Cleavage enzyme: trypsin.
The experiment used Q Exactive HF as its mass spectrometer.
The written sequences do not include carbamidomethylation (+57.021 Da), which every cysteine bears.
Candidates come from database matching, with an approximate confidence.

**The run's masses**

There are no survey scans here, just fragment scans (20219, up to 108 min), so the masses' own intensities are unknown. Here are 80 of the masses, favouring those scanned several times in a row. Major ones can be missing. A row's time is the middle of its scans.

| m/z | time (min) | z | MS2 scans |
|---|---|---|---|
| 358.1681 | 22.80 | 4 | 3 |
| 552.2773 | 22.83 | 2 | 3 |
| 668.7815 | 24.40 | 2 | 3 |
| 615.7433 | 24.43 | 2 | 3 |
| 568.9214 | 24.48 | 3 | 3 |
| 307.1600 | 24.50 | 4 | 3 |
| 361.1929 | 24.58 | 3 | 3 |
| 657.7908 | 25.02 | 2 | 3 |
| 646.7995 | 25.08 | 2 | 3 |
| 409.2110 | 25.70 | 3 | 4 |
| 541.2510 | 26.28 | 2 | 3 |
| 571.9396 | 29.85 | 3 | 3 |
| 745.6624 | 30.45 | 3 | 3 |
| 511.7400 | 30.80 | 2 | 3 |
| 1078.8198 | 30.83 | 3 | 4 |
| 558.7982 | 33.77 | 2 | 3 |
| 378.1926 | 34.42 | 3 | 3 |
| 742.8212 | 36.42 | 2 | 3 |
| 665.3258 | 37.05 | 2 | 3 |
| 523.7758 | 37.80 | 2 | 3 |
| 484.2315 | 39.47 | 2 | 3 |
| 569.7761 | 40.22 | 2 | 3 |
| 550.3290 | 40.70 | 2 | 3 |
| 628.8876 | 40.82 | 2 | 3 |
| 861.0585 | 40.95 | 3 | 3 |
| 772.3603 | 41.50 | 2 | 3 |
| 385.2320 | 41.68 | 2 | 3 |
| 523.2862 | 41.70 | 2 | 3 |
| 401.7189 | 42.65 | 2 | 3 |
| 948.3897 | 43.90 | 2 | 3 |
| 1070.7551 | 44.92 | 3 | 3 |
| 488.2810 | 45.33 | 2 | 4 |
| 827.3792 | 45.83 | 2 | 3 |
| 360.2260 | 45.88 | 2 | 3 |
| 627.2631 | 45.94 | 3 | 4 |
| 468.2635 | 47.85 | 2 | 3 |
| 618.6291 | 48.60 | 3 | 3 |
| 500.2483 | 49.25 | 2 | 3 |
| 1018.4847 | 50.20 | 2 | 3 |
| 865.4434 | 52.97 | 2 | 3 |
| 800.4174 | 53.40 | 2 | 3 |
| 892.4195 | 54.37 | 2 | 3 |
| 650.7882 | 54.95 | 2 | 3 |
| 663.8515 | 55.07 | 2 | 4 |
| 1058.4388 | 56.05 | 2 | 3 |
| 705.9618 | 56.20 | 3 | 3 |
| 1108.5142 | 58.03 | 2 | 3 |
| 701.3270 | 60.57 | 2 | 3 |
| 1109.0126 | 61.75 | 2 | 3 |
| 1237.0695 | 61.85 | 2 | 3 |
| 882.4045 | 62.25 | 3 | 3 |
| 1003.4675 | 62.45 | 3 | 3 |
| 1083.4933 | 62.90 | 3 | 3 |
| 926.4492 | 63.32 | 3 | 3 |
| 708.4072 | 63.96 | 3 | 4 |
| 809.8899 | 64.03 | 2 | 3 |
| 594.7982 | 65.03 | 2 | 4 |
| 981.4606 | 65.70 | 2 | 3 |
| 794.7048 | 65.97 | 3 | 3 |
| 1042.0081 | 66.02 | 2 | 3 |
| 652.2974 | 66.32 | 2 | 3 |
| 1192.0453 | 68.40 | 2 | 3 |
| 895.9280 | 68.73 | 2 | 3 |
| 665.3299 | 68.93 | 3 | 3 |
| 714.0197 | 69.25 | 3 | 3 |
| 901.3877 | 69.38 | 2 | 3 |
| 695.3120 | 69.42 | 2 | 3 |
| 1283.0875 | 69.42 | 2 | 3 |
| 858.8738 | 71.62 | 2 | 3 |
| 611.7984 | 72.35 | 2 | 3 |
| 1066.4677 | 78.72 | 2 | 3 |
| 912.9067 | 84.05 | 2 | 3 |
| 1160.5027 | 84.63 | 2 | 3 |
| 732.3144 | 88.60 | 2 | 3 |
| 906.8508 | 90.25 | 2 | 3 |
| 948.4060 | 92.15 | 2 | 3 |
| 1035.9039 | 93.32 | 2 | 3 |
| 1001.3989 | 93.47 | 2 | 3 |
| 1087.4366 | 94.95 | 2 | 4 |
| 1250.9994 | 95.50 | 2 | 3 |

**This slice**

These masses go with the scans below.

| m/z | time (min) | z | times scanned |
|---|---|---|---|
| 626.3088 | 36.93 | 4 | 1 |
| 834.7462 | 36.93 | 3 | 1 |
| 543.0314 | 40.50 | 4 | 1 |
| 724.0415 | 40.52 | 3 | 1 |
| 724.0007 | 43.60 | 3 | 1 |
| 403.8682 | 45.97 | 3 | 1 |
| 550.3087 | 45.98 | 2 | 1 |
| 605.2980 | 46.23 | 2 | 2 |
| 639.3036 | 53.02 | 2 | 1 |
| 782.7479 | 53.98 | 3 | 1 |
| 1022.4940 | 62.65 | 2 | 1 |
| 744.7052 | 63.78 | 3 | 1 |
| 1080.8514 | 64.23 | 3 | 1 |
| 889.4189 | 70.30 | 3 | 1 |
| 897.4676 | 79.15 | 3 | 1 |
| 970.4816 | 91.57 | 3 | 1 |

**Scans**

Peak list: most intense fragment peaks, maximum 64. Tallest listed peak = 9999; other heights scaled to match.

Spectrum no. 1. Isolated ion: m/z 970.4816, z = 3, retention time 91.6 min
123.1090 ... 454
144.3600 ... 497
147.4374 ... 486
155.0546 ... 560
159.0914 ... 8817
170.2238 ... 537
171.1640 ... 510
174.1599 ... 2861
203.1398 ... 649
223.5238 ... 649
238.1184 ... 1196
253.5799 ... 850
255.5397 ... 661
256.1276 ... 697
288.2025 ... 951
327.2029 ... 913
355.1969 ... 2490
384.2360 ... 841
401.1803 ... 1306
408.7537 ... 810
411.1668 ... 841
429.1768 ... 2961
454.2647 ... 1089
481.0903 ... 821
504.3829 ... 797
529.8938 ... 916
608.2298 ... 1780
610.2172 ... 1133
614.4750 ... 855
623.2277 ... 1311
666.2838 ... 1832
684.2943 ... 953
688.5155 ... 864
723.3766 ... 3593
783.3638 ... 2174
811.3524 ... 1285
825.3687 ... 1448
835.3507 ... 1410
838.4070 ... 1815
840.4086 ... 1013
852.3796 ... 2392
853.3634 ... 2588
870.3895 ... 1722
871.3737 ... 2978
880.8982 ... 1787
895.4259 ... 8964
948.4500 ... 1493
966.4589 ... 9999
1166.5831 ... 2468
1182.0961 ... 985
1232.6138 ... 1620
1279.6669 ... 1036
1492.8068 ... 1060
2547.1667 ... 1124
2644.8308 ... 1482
Proposed sequence: no reliable match

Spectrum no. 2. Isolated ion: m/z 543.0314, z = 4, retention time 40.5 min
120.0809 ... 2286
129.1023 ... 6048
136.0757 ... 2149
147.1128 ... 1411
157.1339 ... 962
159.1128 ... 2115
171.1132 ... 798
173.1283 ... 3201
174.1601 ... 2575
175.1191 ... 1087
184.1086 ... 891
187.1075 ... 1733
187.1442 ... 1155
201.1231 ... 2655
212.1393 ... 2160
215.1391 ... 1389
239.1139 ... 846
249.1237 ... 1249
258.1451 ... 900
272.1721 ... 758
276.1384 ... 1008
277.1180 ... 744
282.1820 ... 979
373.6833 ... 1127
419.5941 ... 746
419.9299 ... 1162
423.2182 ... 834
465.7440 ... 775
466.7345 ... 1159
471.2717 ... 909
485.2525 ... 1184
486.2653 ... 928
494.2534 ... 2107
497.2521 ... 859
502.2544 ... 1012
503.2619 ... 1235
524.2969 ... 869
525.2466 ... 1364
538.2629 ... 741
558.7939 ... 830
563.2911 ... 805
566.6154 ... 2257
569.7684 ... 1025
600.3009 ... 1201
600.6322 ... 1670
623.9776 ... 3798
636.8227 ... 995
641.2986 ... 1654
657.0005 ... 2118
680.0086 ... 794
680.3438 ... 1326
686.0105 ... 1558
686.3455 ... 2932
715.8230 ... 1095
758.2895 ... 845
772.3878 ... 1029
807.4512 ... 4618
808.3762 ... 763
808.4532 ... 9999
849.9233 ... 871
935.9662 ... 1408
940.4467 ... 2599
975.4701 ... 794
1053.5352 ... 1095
Proposed sequence: LSVATHELGHALGLEHENNK
Assignment confidence: 0.90
Fragment assignments: y1 +K 147.1128, y5 641.2986, y8 +GLE 940.4467, y9 +L 1053.5352, y15^3+ 566.6154, y16^3+ +T 600.3009, y17^3+ +A 623.9776, y18^3+ +V 657.0005, y19^3+ +S 686.0105, b2 +LS 201.1231, b11^2+ 558.7939, y1-18 129.1023, b3-18 282.1820, a2 173.1283, internal SVA 258.1451, y16^3+ isotope 600.6322, y19^3+ isotope 686.3455

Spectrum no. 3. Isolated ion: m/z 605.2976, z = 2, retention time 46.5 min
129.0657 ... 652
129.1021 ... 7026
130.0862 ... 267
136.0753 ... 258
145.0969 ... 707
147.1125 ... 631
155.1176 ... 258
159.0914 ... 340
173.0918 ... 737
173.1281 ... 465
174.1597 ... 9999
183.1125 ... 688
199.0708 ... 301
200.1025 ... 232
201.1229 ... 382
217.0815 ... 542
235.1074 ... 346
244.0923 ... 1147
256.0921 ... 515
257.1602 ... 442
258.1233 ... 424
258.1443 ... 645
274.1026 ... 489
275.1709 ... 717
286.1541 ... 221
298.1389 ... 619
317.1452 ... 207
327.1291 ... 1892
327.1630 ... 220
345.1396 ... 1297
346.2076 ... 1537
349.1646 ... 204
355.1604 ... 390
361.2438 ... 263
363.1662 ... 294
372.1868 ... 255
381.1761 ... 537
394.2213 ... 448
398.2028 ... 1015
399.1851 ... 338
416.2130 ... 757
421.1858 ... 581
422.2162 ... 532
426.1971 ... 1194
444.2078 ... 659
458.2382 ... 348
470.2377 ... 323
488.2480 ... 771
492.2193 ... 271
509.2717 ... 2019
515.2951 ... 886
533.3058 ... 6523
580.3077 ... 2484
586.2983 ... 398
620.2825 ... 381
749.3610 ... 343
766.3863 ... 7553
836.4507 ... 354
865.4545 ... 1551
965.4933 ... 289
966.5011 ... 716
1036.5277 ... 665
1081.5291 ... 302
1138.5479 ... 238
Proposed sequence: AGDTVWAYAQK
Assignment confidence: 0.99
Fragment assignments: y1 +K 147.1125, y2 +Q 275.1709, y3 +A 346.2076, y4 +Y 509.2717, y5 +A 580.3077, y6 +W 766.3863, y7 +V 865.4545, y8 +T 966.5011, y9 +D 1081.5291, y10 +G 1138.5479, b2 +AG 129.0657, b3 +D 244.0923, b4 +T 345.1396, b5 +V 444.2078, y1-18 129.1021, y1-17 130.0862, y2-18 257.1602, y2-17 258.1443, y6-17 749.3610, b4-18 327.1291, b5-18 426.1971, a4 317.1452, a5 416.2130, internal GDT-18 256.0921, internal GDT 274.1026, internal YAQ 363.1662, internal WAY 421.1858, internal TVWA 458.2382, internal WAYA 492.2193, Y immonium 136.0753, W immonium 159.0914

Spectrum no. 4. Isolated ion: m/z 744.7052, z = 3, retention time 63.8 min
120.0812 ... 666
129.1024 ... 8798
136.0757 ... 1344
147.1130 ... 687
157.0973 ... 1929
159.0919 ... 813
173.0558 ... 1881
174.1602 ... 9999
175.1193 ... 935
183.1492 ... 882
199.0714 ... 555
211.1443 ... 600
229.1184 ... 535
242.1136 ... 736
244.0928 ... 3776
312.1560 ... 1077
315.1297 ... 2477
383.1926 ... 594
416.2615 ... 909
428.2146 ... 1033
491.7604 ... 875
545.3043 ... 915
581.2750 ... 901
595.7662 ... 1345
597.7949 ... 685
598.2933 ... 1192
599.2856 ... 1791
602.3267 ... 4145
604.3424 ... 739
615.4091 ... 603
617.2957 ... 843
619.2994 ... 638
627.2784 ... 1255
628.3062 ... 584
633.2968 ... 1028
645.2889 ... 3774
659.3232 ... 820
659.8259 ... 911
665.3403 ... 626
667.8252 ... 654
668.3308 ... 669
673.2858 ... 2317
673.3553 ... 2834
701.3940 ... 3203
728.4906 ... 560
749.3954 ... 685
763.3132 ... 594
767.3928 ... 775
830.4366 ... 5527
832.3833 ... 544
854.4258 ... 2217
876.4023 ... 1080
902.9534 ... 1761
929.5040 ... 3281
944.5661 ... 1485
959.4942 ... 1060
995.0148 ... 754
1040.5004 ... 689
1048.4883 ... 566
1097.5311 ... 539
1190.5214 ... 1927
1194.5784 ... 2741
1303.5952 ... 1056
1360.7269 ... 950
Proposed sequence: DGAALGYSHGFNIVEVGEQIR
Assignment confidence: 0.99
Fragment assignments: y1 +R 175.1193, y3 +QI 416.2615, y4 +E 545.3043, y5 +G 602.3267, y6 +V 701.3940, y7 +E 830.4366, y8 +V 929.5040, y12 1360.7269, y13^2+ +H 749.3954, y16^2+ +GYS 902.9534, y17^2+ +L 959.4942, y18^2+ +A 995.0148, b2 +DG 173.0558, b3 +A 244.0928, b4 +A 315.1297, b5 +L 428.2146, b12 1190.5214, b12^2+ 595.7662, b13 +I 1303.5952, F immonium 120.0812, Y immonium 136.0757

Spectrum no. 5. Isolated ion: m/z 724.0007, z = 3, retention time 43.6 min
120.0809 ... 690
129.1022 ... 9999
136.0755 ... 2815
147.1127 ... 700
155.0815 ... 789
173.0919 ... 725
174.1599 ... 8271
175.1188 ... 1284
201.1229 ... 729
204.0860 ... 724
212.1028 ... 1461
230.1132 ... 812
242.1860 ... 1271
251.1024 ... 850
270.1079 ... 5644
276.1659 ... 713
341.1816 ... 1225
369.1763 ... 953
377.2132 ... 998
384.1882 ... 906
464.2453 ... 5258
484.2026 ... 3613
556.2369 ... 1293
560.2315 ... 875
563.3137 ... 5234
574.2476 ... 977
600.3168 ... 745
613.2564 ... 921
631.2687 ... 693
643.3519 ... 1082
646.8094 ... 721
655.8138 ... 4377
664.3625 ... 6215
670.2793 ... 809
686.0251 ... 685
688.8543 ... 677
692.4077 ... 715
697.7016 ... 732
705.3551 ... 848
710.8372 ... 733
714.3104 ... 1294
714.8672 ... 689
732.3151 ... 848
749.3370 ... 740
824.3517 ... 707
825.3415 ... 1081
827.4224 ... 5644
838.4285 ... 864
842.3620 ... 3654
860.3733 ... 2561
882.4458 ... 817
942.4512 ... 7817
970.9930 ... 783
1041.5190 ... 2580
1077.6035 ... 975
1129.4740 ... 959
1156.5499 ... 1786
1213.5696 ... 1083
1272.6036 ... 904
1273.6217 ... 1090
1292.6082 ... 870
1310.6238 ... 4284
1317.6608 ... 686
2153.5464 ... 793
Proposed sequence: ATGATGDGTQPGDVDYTVSTTR
Assignment confidence: 0.99
Fragment assignments: y1 +R 175.1188, y2 +T 276.1659, y3 +T 377.2132, y4 +S 464.2453, y5 +V 563.3137, y6 +T 664.3625, y7 +Y 827.4224, y8 +D 942.4512, y9 +V 1041.5190, y10 +D 1156.5499, y11 +G 1213.5696, y12 +P 1310.6238, y12^2+ 655.8138, b2 +AT 173.0919, b3 +G 230.1132, b7 574.2476, b8 +G 631.2687, b9 +T 732.3151, b10 +Q 860.3733, b13 +PGD 1129.4740, y12-18 1292.6082, y12-18^2+ 646.8094, y13-18^2+ 710.8372, b2-18 155.0815, b3-18 212.1028, b5-18 384.1882, b7-18 556.2369, b8-18 613.2564, b9-18 714.3104, b10-18 842.3620, internal TV 201.1229, internal PGD 270.1079, internal PGDV 369.1763, internal PGDVD 484.2026, Y immonium 136.0755

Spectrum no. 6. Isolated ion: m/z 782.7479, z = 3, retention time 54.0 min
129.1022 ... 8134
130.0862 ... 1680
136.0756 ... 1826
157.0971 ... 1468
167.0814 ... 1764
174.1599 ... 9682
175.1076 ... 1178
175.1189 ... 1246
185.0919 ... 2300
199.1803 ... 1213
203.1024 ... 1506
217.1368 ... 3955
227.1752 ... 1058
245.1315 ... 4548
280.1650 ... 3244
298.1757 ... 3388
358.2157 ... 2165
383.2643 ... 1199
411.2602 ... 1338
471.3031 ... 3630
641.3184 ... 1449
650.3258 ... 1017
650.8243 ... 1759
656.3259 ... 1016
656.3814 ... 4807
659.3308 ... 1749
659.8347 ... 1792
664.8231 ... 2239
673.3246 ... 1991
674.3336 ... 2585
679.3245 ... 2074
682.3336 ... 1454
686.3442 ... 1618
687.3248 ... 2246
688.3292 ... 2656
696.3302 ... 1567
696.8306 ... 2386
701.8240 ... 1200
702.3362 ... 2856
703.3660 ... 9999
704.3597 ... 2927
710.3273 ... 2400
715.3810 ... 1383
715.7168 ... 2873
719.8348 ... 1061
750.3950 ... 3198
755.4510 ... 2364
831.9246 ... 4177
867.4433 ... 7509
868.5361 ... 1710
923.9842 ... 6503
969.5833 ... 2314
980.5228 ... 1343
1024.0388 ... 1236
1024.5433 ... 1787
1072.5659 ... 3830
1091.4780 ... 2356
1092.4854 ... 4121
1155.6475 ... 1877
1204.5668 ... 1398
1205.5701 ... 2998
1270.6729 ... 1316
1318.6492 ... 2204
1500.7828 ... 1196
Proposed sequence: TTPSIIAYTQDGETLVGQPAKR
Assignment confidence: 0.99
Fragment assignments: y1 +R 175.1189, y4 +PAK 471.3031, y6 +GQ 656.3814, y7 +V 755.4510, y8 +L 868.5361, y9 +T 969.5833, y11 +GE 1155.6475, y12 +D 1270.6729, y14^2+ +TQ 750.3950, y15^2+ +Y 831.9246, y16^2+ +A 867.4433, y17^2+ +I 923.9842, y18^2+ +I 980.5228, y19^2+ +S 1024.0388, y20^2+ +P 1072.5659, y20^3+ 715.3810, b2 +TT 203.1024, b2-18 185.0919, a2 175.1076, internal PSI-18 280.1650, internal PSI 298.1757, internal PSII 411.2602, Y immonium 136.0756, y20^3+ isotope 715.7168, y19^2+ isotope 1024.5433

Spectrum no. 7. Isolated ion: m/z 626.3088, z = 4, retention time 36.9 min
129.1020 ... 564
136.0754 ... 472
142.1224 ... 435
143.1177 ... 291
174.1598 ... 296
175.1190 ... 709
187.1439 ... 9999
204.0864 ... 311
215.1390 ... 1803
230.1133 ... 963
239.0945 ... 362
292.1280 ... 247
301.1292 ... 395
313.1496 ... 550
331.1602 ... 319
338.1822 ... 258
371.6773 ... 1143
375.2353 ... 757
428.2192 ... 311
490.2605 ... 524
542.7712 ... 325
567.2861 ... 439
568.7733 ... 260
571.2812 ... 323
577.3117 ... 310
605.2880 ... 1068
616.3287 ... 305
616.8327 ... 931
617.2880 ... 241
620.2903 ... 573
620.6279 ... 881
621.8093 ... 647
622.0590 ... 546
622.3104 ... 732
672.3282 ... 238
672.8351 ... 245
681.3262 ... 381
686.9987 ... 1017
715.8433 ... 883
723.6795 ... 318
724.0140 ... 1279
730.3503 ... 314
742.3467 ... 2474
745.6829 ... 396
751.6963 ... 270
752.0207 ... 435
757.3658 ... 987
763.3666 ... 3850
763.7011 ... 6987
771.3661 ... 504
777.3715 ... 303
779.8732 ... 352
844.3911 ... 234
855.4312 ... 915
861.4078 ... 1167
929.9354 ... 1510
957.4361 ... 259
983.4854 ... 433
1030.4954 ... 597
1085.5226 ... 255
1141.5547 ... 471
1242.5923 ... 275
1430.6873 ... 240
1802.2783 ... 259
Proposed sequence: TITQTVHYQSTTGTQLHDDTVR
Assignment confidence: 0.99
Fragment assignments: y1 +R 175.1190, y3 +TV 375.2353, y4 +D 490.2605, y5 +D 605.2880, y6 +H 742.3467, y6^2+ 371.6773, y7 +L 855.4312, y7^2+ 428.2192, y8 +Q 983.4854, y9^2+ +T 542.7712, y10 +G 1141.5547, y10^2+ 571.2812, y11 +T 1242.5923, y11^2+ 621.8093, y12^2+ +T 672.3282, y13 +S 1430.6873, y13^2+ 715.8433, y14^2+ +Q 779.8732, y15^2+ +Y 861.4078, y16^2+ +H 929.9354, y16^3+ 620.2903, y18^3+ +TV 686.9987, y20^3+ +TQ 763.3666, b2 +TI 215.1390, y14-17^2+ 771.3661, y19-17^2+ 1085.5226, a2 187.1439, precursor-17^4+ 622.0590, internal TQ 230.1133, internal YQ 292.1280, internal HY 301.1292, internal TQT-18 313.1496, internal TQT 331.1602, internal TVH 338.1822, Y immonium 136.0754, y16^3+ isotope 620.6279, precursor-17^4+ isotope 622.3104, y12^2+ isotope 672.8351, y20^3+ isotope 763.7011

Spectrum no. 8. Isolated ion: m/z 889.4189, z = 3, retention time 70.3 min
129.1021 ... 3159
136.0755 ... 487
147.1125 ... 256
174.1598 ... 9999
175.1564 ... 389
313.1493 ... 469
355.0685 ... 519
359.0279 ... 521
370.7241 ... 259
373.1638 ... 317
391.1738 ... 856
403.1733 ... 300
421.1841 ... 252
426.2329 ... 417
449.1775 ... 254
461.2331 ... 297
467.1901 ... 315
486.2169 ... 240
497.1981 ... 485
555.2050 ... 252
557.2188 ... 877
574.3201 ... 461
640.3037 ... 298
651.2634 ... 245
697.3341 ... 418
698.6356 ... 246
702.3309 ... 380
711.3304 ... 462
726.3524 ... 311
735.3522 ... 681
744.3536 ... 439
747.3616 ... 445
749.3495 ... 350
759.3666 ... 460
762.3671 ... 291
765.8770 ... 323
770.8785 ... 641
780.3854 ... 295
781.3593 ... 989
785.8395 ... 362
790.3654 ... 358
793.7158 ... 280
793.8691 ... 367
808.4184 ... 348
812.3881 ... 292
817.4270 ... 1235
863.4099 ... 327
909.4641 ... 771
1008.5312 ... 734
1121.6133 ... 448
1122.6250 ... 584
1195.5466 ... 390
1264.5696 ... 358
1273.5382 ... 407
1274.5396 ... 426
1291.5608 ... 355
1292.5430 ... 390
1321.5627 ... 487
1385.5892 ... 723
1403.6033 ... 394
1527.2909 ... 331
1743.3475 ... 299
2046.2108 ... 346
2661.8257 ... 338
Proposed sequence: unassigned

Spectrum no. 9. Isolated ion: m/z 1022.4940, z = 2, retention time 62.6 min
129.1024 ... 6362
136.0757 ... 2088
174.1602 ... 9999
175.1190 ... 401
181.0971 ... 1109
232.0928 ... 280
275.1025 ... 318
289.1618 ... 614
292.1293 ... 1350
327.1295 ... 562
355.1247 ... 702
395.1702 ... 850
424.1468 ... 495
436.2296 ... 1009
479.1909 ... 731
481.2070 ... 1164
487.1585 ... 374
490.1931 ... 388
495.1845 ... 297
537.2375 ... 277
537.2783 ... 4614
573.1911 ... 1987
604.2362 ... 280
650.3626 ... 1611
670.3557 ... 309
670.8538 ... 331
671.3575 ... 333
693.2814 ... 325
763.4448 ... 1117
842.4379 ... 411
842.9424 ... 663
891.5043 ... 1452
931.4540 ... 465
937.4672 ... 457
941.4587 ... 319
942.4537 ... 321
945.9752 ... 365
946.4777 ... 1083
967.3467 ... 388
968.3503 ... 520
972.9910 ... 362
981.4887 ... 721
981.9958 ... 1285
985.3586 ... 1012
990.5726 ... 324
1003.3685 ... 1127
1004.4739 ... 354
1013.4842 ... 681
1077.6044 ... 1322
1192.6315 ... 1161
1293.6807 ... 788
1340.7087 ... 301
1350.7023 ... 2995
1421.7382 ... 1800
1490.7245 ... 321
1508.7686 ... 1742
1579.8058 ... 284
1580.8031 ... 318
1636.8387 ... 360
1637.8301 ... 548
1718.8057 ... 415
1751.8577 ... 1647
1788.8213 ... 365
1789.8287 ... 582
Proposed sequence: YQN[Deamidated]GASAGTDSVQLITFNR selected as M+1
Assignment confidence: 0.90
Fragment assignments: y1 +R 175.1190, y2 +N 289.1618, y3 +F 436.2296, y4 +T 537.2783, y5 +I 650.3626, y6 +L 763.4448, y7 +Q 891.5043, y8 +V 990.5726, y9 +S 1077.6044, y10 +D 1192.6315, y11 +T 1293.6807, y12 +G 1350.7023, y13 +A 1421.7382, y14 +S 1508.7686, y15 +A 1579.8058, y16 +G 1636.8387, y17 +N[Deamidated] 1751.8577, b2 +YQ 292.1293, b7 693.2814, y18-18^2+ 931.4540, b2-17 275.1025, b6-18 604.2362, precursor-17^2+ 1013.4842, Y immonium 136.0757, y15 isotope 1580.8031, y16 isotope 1637.8301

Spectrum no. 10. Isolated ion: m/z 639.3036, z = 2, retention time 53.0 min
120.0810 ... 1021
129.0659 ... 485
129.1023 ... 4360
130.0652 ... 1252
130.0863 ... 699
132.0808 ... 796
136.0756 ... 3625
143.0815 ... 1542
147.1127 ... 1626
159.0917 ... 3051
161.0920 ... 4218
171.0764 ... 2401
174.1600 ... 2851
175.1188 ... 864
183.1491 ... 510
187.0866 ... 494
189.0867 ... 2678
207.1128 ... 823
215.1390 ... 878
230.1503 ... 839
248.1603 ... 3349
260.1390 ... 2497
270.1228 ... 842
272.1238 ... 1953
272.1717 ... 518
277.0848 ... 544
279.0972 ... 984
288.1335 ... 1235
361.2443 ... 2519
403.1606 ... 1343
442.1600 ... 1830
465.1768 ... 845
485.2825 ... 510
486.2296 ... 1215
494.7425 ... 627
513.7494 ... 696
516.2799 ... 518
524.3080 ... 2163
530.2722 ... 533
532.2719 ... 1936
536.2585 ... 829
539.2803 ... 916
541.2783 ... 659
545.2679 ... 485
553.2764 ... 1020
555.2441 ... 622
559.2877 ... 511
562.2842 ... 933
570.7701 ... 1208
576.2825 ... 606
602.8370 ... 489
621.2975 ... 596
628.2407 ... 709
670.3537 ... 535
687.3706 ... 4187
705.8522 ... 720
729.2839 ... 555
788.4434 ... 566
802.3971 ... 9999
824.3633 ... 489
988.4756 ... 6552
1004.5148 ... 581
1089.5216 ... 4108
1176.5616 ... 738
Proposed sequence: TSTWDYYITK
Assignment confidence: 0.99
Fragment assignments: y1 +K 147.1127, y2 +T 248.1603, y3 +I 361.2443, y4 +Y 524.3080, y5 +Y 687.3706, y6 +D 802.3971, y7 +W 988.4756, y7^2+ 494.7425, y8 +T 1089.5216, y8^2+ 545.2679, y9 +S 1176.5616, b2 +TS 189.0867, y1-18 129.1023, y1-17 130.0863, y2-18 230.1503, y7-17^2+ 486.2296, y8-18^2+ 536.2585, b2-18 171.0764, b3-18 272.1238, a2 161.0920, internal IT 215.1390, internal TW-28 260.1390, internal TW-18 270.1228, internal DY 279.0972, internal TW 288.1335, internal TWD 403.1606, internal DYY 442.1600, internal WDY 465.1768, internal DYYI 555.2441, internal WDYY 628.2407, Y immonium 136.0756, W immonium 159.0917

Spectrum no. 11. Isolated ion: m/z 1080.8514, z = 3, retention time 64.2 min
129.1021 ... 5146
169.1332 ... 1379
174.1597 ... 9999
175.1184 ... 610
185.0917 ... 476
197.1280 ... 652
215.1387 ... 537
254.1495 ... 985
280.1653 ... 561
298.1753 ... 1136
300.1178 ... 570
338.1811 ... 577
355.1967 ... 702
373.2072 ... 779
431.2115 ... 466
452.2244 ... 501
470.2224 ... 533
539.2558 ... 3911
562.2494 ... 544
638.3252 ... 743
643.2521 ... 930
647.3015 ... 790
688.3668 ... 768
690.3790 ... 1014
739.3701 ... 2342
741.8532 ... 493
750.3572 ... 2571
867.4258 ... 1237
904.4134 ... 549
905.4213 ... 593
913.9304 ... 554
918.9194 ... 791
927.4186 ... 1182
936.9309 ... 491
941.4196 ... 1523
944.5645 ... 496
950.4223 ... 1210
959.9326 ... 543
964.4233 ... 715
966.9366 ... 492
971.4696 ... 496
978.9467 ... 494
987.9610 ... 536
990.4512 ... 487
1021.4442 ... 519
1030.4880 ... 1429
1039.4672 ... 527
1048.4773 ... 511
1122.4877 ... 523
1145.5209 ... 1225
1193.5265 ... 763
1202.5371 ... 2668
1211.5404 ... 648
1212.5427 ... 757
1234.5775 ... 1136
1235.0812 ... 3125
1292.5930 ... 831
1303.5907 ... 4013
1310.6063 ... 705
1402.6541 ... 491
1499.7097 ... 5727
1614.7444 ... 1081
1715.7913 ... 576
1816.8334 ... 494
Proposed sequence: ATVTYEDTTTGAVLTTDPVTGDYQTVSNYR selected as M+1
Assignment confidence: 0.98
Fragment assignments: y1 +R 175.1184, y2 +Y 338.1811, y3 +N 452.2244, y4 +S 539.2558, y5 +V 638.3252, y6 +T 739.3701, y7 +Q 867.4258, y8 +Y 1030.4880, y9 +D 1145.5209, y10 +G 1202.5371, y11 +T 1303.5907, y12 +V 1402.6541, y13 +P 1499.7097, y13^2+ 750.3572, y14 +D 1614.7444, y15 +T 1715.7913, y16 +T 1816.8334, b4 373.2072, b12 1211.5404, b13 +V 1310.6063, b3-18 254.1495, b4-18 355.1967, b6-18 647.3015, b9-18 964.4233, b11-18 1122.4877, b12-18 1193.5265, b13-18 1292.5930, internal PV-28 169.1332, internal PV 197.1280, internal LT 215.1387, internal PVT-18 280.1653, internal PVT 298.1753, internal LTTD 431.2115, internal PVTGD 470.2224, b12 isotope 1212.5427

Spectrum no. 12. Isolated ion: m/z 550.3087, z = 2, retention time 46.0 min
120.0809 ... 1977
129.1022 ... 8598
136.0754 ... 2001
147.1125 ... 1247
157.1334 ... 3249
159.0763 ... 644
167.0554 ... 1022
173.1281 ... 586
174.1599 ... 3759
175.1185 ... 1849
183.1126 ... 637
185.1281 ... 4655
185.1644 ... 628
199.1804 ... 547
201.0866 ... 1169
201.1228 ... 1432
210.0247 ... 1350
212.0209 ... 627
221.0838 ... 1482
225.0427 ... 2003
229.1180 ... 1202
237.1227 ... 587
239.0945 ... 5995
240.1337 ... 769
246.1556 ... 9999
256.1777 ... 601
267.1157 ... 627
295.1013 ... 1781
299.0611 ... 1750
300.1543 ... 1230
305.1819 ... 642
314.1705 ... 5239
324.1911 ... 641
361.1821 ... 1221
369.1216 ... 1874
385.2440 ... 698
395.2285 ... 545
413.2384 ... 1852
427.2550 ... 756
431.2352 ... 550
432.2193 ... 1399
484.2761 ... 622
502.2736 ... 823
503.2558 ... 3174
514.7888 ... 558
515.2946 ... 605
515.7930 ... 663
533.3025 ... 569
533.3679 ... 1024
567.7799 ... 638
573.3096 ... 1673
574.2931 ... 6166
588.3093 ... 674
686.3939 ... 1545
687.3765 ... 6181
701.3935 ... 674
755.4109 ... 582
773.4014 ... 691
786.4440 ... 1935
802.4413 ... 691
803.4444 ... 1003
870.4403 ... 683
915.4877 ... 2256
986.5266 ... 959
Proposed sequence: IVAEIAGAEAR
Assignment confidence: 0.65
Lower-ranked matches: IAVEIAGAEAR (prob. 0.35)
The order of two neighbouring residues is in doubt.
Fragment assignments under the best match: y1 +R 175.1185, y2 +A 246.1556, y5 +GAE 503.2558, y6 +A 574.2931, y7 +I 687.3765, y10 +VAE 986.5266, b4 413.2384, b4-18 395.2285, a2 185.1644, a4 385.2440, internal VAE 300.1543, internal AEI 314.1705

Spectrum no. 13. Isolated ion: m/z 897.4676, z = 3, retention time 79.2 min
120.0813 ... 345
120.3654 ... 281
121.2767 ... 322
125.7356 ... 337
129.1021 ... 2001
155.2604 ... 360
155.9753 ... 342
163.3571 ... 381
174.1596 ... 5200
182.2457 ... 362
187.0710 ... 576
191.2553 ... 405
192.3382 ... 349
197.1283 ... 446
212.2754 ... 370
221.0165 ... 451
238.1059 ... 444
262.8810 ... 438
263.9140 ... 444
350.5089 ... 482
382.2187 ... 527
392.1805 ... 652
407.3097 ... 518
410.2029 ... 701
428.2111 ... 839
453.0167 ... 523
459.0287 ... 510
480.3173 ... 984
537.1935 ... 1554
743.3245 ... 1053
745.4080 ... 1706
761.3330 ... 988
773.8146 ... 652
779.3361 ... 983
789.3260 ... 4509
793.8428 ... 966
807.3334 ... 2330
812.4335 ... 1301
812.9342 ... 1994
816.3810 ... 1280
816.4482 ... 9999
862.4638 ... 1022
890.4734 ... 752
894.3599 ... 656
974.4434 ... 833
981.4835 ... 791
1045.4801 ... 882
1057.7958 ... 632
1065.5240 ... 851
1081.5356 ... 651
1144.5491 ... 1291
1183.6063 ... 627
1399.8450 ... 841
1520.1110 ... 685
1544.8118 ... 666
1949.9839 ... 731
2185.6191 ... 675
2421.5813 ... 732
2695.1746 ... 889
Proposed sequence: EGLQFYEVVPVALVVAGTQM[Oxidation]ATGHR selected as M+2
Assignment confidence: 0.90
Fragment assignments: y7 816.3810, y9 +GT 974.4434, y10 +A 1045.4801, y11 +V 1144.5491, y16^2+ 812.4335, b2 +EG 187.0710, b4 +LQ 428.2111, b9 1065.5240, y10-64 981.4835, b4-18 410.2029, F immonium 120.0813, y16^2+ isotope 812.9342

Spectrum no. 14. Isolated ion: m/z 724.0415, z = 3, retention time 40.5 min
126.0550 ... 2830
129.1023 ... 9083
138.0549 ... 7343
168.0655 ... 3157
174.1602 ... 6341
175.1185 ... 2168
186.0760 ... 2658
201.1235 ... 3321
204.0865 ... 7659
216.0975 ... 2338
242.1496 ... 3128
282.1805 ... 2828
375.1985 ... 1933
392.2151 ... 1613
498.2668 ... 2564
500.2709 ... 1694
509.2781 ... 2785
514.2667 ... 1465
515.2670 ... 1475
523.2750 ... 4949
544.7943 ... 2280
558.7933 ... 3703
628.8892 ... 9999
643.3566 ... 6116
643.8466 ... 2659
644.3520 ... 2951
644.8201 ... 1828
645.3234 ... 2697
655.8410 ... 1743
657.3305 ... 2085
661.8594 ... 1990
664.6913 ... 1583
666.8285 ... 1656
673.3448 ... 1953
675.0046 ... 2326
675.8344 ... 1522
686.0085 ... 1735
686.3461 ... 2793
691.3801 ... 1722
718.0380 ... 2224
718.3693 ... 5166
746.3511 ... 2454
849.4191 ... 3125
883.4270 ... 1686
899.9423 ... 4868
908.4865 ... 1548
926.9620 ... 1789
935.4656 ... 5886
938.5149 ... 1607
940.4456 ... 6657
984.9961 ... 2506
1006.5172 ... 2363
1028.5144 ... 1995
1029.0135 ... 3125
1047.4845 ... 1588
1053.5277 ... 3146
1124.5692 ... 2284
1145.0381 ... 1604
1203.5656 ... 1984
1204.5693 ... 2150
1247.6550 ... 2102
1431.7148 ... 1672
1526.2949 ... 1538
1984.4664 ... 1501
Proposed sequence: LSVATHELGHALGLEHENNK selected as M+1
Assignment confidence: 0.99
Fragment assignments: y3 +NNK 375.1985, y7 883.4270, y8 +G 940.4456, y9 +L 1053.5277, y10 +A 1124.5692, y15^2+ 849.4191, y16^2+ +T 899.9423, y17^2+ +A 935.4656, y18^2+ +V 984.9961, y19^2+ +S 1028.5144, y19^3+ 686.0085, b2 +LS 201.1235, b9 908.4865, b10^2+ +H 523.2750, b11^2+ +A 558.7933, b13^2+ +LG 643.8466, y1-18 129.1023, b3-18 282.1805, b10-18^2+ 514.2667, b14-18^2+ 691.3801, precursor-17^3+ 718.0380, internal ALG 242.1496, b13^2+ isotope 644.3520, y19^3+ isotope 686.3461, precursor-17^3+ isotope 718.3693, y19^2+ isotope 1029.0135

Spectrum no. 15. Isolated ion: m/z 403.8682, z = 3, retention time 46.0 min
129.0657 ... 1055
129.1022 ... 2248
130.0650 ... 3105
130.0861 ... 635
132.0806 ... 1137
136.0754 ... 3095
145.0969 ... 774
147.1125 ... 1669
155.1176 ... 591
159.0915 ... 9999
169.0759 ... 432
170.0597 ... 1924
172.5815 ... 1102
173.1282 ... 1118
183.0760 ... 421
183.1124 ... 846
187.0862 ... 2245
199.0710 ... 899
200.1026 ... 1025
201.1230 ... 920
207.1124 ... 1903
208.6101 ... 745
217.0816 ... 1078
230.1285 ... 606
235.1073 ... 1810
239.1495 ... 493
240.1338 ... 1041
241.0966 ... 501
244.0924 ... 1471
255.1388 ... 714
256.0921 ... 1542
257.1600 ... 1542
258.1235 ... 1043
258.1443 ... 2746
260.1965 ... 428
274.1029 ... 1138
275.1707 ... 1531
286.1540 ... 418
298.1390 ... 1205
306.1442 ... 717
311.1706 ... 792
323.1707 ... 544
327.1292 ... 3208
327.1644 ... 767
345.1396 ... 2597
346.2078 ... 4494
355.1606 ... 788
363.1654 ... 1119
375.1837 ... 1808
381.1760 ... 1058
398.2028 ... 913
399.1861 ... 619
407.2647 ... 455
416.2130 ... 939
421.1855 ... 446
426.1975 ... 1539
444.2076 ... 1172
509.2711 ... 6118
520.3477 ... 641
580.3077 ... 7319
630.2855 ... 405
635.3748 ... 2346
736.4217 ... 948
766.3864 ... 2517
The same neutral mass as scan 3, in a different charge state. Shared peaks include that scan's b4, b5, y1, y2, y3, y4, y5 and y6.
Proposed sequence: AGDTVWAYAQK
Assignment confidence: 0.99
Fragment assignments: y1 +K 147.1125, y2 +Q 275.1707, y3 +A 346.2078, y4 +Y 509.2711, y4^2+ 255.1388, y5 +A 580.3077, y6 +W 766.3864, b2 +AG 129.0657, b3 +D 244.0924, b4 +T 345.1396, b5 +V 444.2076, b6 +W 630.2855, y1-18 129.1022, y1-17 130.0861, y2-18 257.1600, y2-17 258.1443, y6-17^2+ 375.1837, b4-18 327.1292, b5-18 426.1975, a5 416.2130, internal TV-28 173.1282, internal TV-18 183.1124, internal DT-18 199.0710, internal AQ 200.1026, internal TV 201.1230, internal AY-28 207.1124, internal DT 217.0816, internal WA-28 230.1285, internal AY 235.1073, internal GDT-18 256.0921, internal WA 258.1235, internal GDT 274.1029, internal VW 286.1540, internal AYA 306.1442, internal YAQ 363.1654, internal WAY 421.1855, Y immonium 136.0754, W immonium 159.0915

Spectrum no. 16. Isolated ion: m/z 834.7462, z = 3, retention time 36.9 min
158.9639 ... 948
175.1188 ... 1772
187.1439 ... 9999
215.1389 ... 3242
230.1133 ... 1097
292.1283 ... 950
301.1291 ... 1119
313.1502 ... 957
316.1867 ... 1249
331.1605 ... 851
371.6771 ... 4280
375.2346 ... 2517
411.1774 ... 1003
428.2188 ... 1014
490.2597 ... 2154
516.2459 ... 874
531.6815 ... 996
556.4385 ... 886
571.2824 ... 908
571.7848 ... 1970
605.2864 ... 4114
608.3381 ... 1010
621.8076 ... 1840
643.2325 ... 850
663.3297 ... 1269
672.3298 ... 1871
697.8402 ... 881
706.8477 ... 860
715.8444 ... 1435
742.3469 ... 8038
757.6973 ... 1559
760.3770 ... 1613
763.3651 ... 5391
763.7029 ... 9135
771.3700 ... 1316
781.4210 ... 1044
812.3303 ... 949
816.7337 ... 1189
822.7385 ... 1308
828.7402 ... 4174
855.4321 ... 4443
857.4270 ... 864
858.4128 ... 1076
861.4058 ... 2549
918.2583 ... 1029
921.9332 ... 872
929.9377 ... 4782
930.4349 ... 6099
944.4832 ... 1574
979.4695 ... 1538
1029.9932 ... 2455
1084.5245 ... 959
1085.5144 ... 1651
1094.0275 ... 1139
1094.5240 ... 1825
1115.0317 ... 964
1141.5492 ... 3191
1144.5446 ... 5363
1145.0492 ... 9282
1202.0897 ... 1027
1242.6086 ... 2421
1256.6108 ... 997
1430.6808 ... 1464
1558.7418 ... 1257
The same neutral mass as scan 7, at another charge and at about the same time. Recurring here: that scan's y11, y11^2+, y12^2+, y13, y13^2+, y15^2+, y16^2+ and y20^3+.
Proposed sequence: TITQTVHYQSTTGTQLHDDTVR
Assignment confidence: 0.99
Fragment assignments: y1 +R 175.1188, y3 +TV 375.2346, y4 +D 490.2597, y5 +D 605.2864, y6 +H 742.3469, y6^2+ 371.6771, y7 +L 855.4321, y7^2+ 428.2188, y10 +GTQ 1141.5492, y10^2+ 571.2824, y11 +T 1242.6086, y11^2+ 621.8076, y12^2+ +T 672.3298, y13 +S 1430.6808, y13^2+ 715.8444, y14 +Q 1558.7418, y15^2+ +Y 861.4058, y16^2+ +H 929.9377, y17^2+ +V 979.4695, y18^2+ +T 1029.9932, y19^2+ +Q 1094.0275, y20^2+ +T 1144.5446, y20^3+ 763.3651, b2 +TI 215.1389, b3 +T 316.1867, b7 781.4210, b8 +Y 944.4832, b14^2+ 760.3770, b20^2+ 1115.0317, y12-18^2+ 663.3297, y13-18^2+ 706.8477, y14-17^2+ 771.3700, y19-17^2+ 1085.5144, a2 187.1439, precursor-18^3+ 828.7402, internal TQ 230.1133, internal YQ 292.1283, internal HY 301.1291, internal TQT-18 313.1502, internal TQT 331.1605, y20^3+ isotope 763.7029, y16^2+ isotope 930.4349, y19^2+ isotope 1094.5240, y20^2+ isotope 1145.0492

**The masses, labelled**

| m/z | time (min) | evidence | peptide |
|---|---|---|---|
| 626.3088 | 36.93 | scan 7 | TITQTVHYQSTTGTQLHDDTVR |
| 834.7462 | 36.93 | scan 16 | TITQTVHYQSTTGTQLHDDTVR |
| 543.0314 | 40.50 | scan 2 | LSVATHELGHALGLEHENNK |
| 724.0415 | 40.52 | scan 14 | LSVATHELGHALGLEHENNK selected as M+1 |
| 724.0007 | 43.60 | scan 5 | ATGATGDGTQPGDVDYTVSTTR |
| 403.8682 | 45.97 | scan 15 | AGDTVWAYAQK |
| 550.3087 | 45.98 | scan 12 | IVAEIAGAEAR (uncertain) |
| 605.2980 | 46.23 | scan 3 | AGDTVWAYAQK |
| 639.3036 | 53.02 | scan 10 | TSTWDYYITK |
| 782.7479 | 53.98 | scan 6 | TTPSIIAYTQDGETLVGQPAKR |
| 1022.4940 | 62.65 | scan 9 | YQN[Deamidated]GASAGTDSVQLITFNR selected as M+1 |
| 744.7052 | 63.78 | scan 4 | DGAALGYSHGFNIVEVGEQIR |
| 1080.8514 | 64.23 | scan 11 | ATVTYEDTTTGAVLTTDPVTGDYQTVSNYR selected as M+1 |
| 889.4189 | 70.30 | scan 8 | unassigned |
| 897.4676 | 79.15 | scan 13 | EGLQFYEVVPVALVVAGTQM[Oxidation]ATGHR selected as M+2 |
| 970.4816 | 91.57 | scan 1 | unassigned |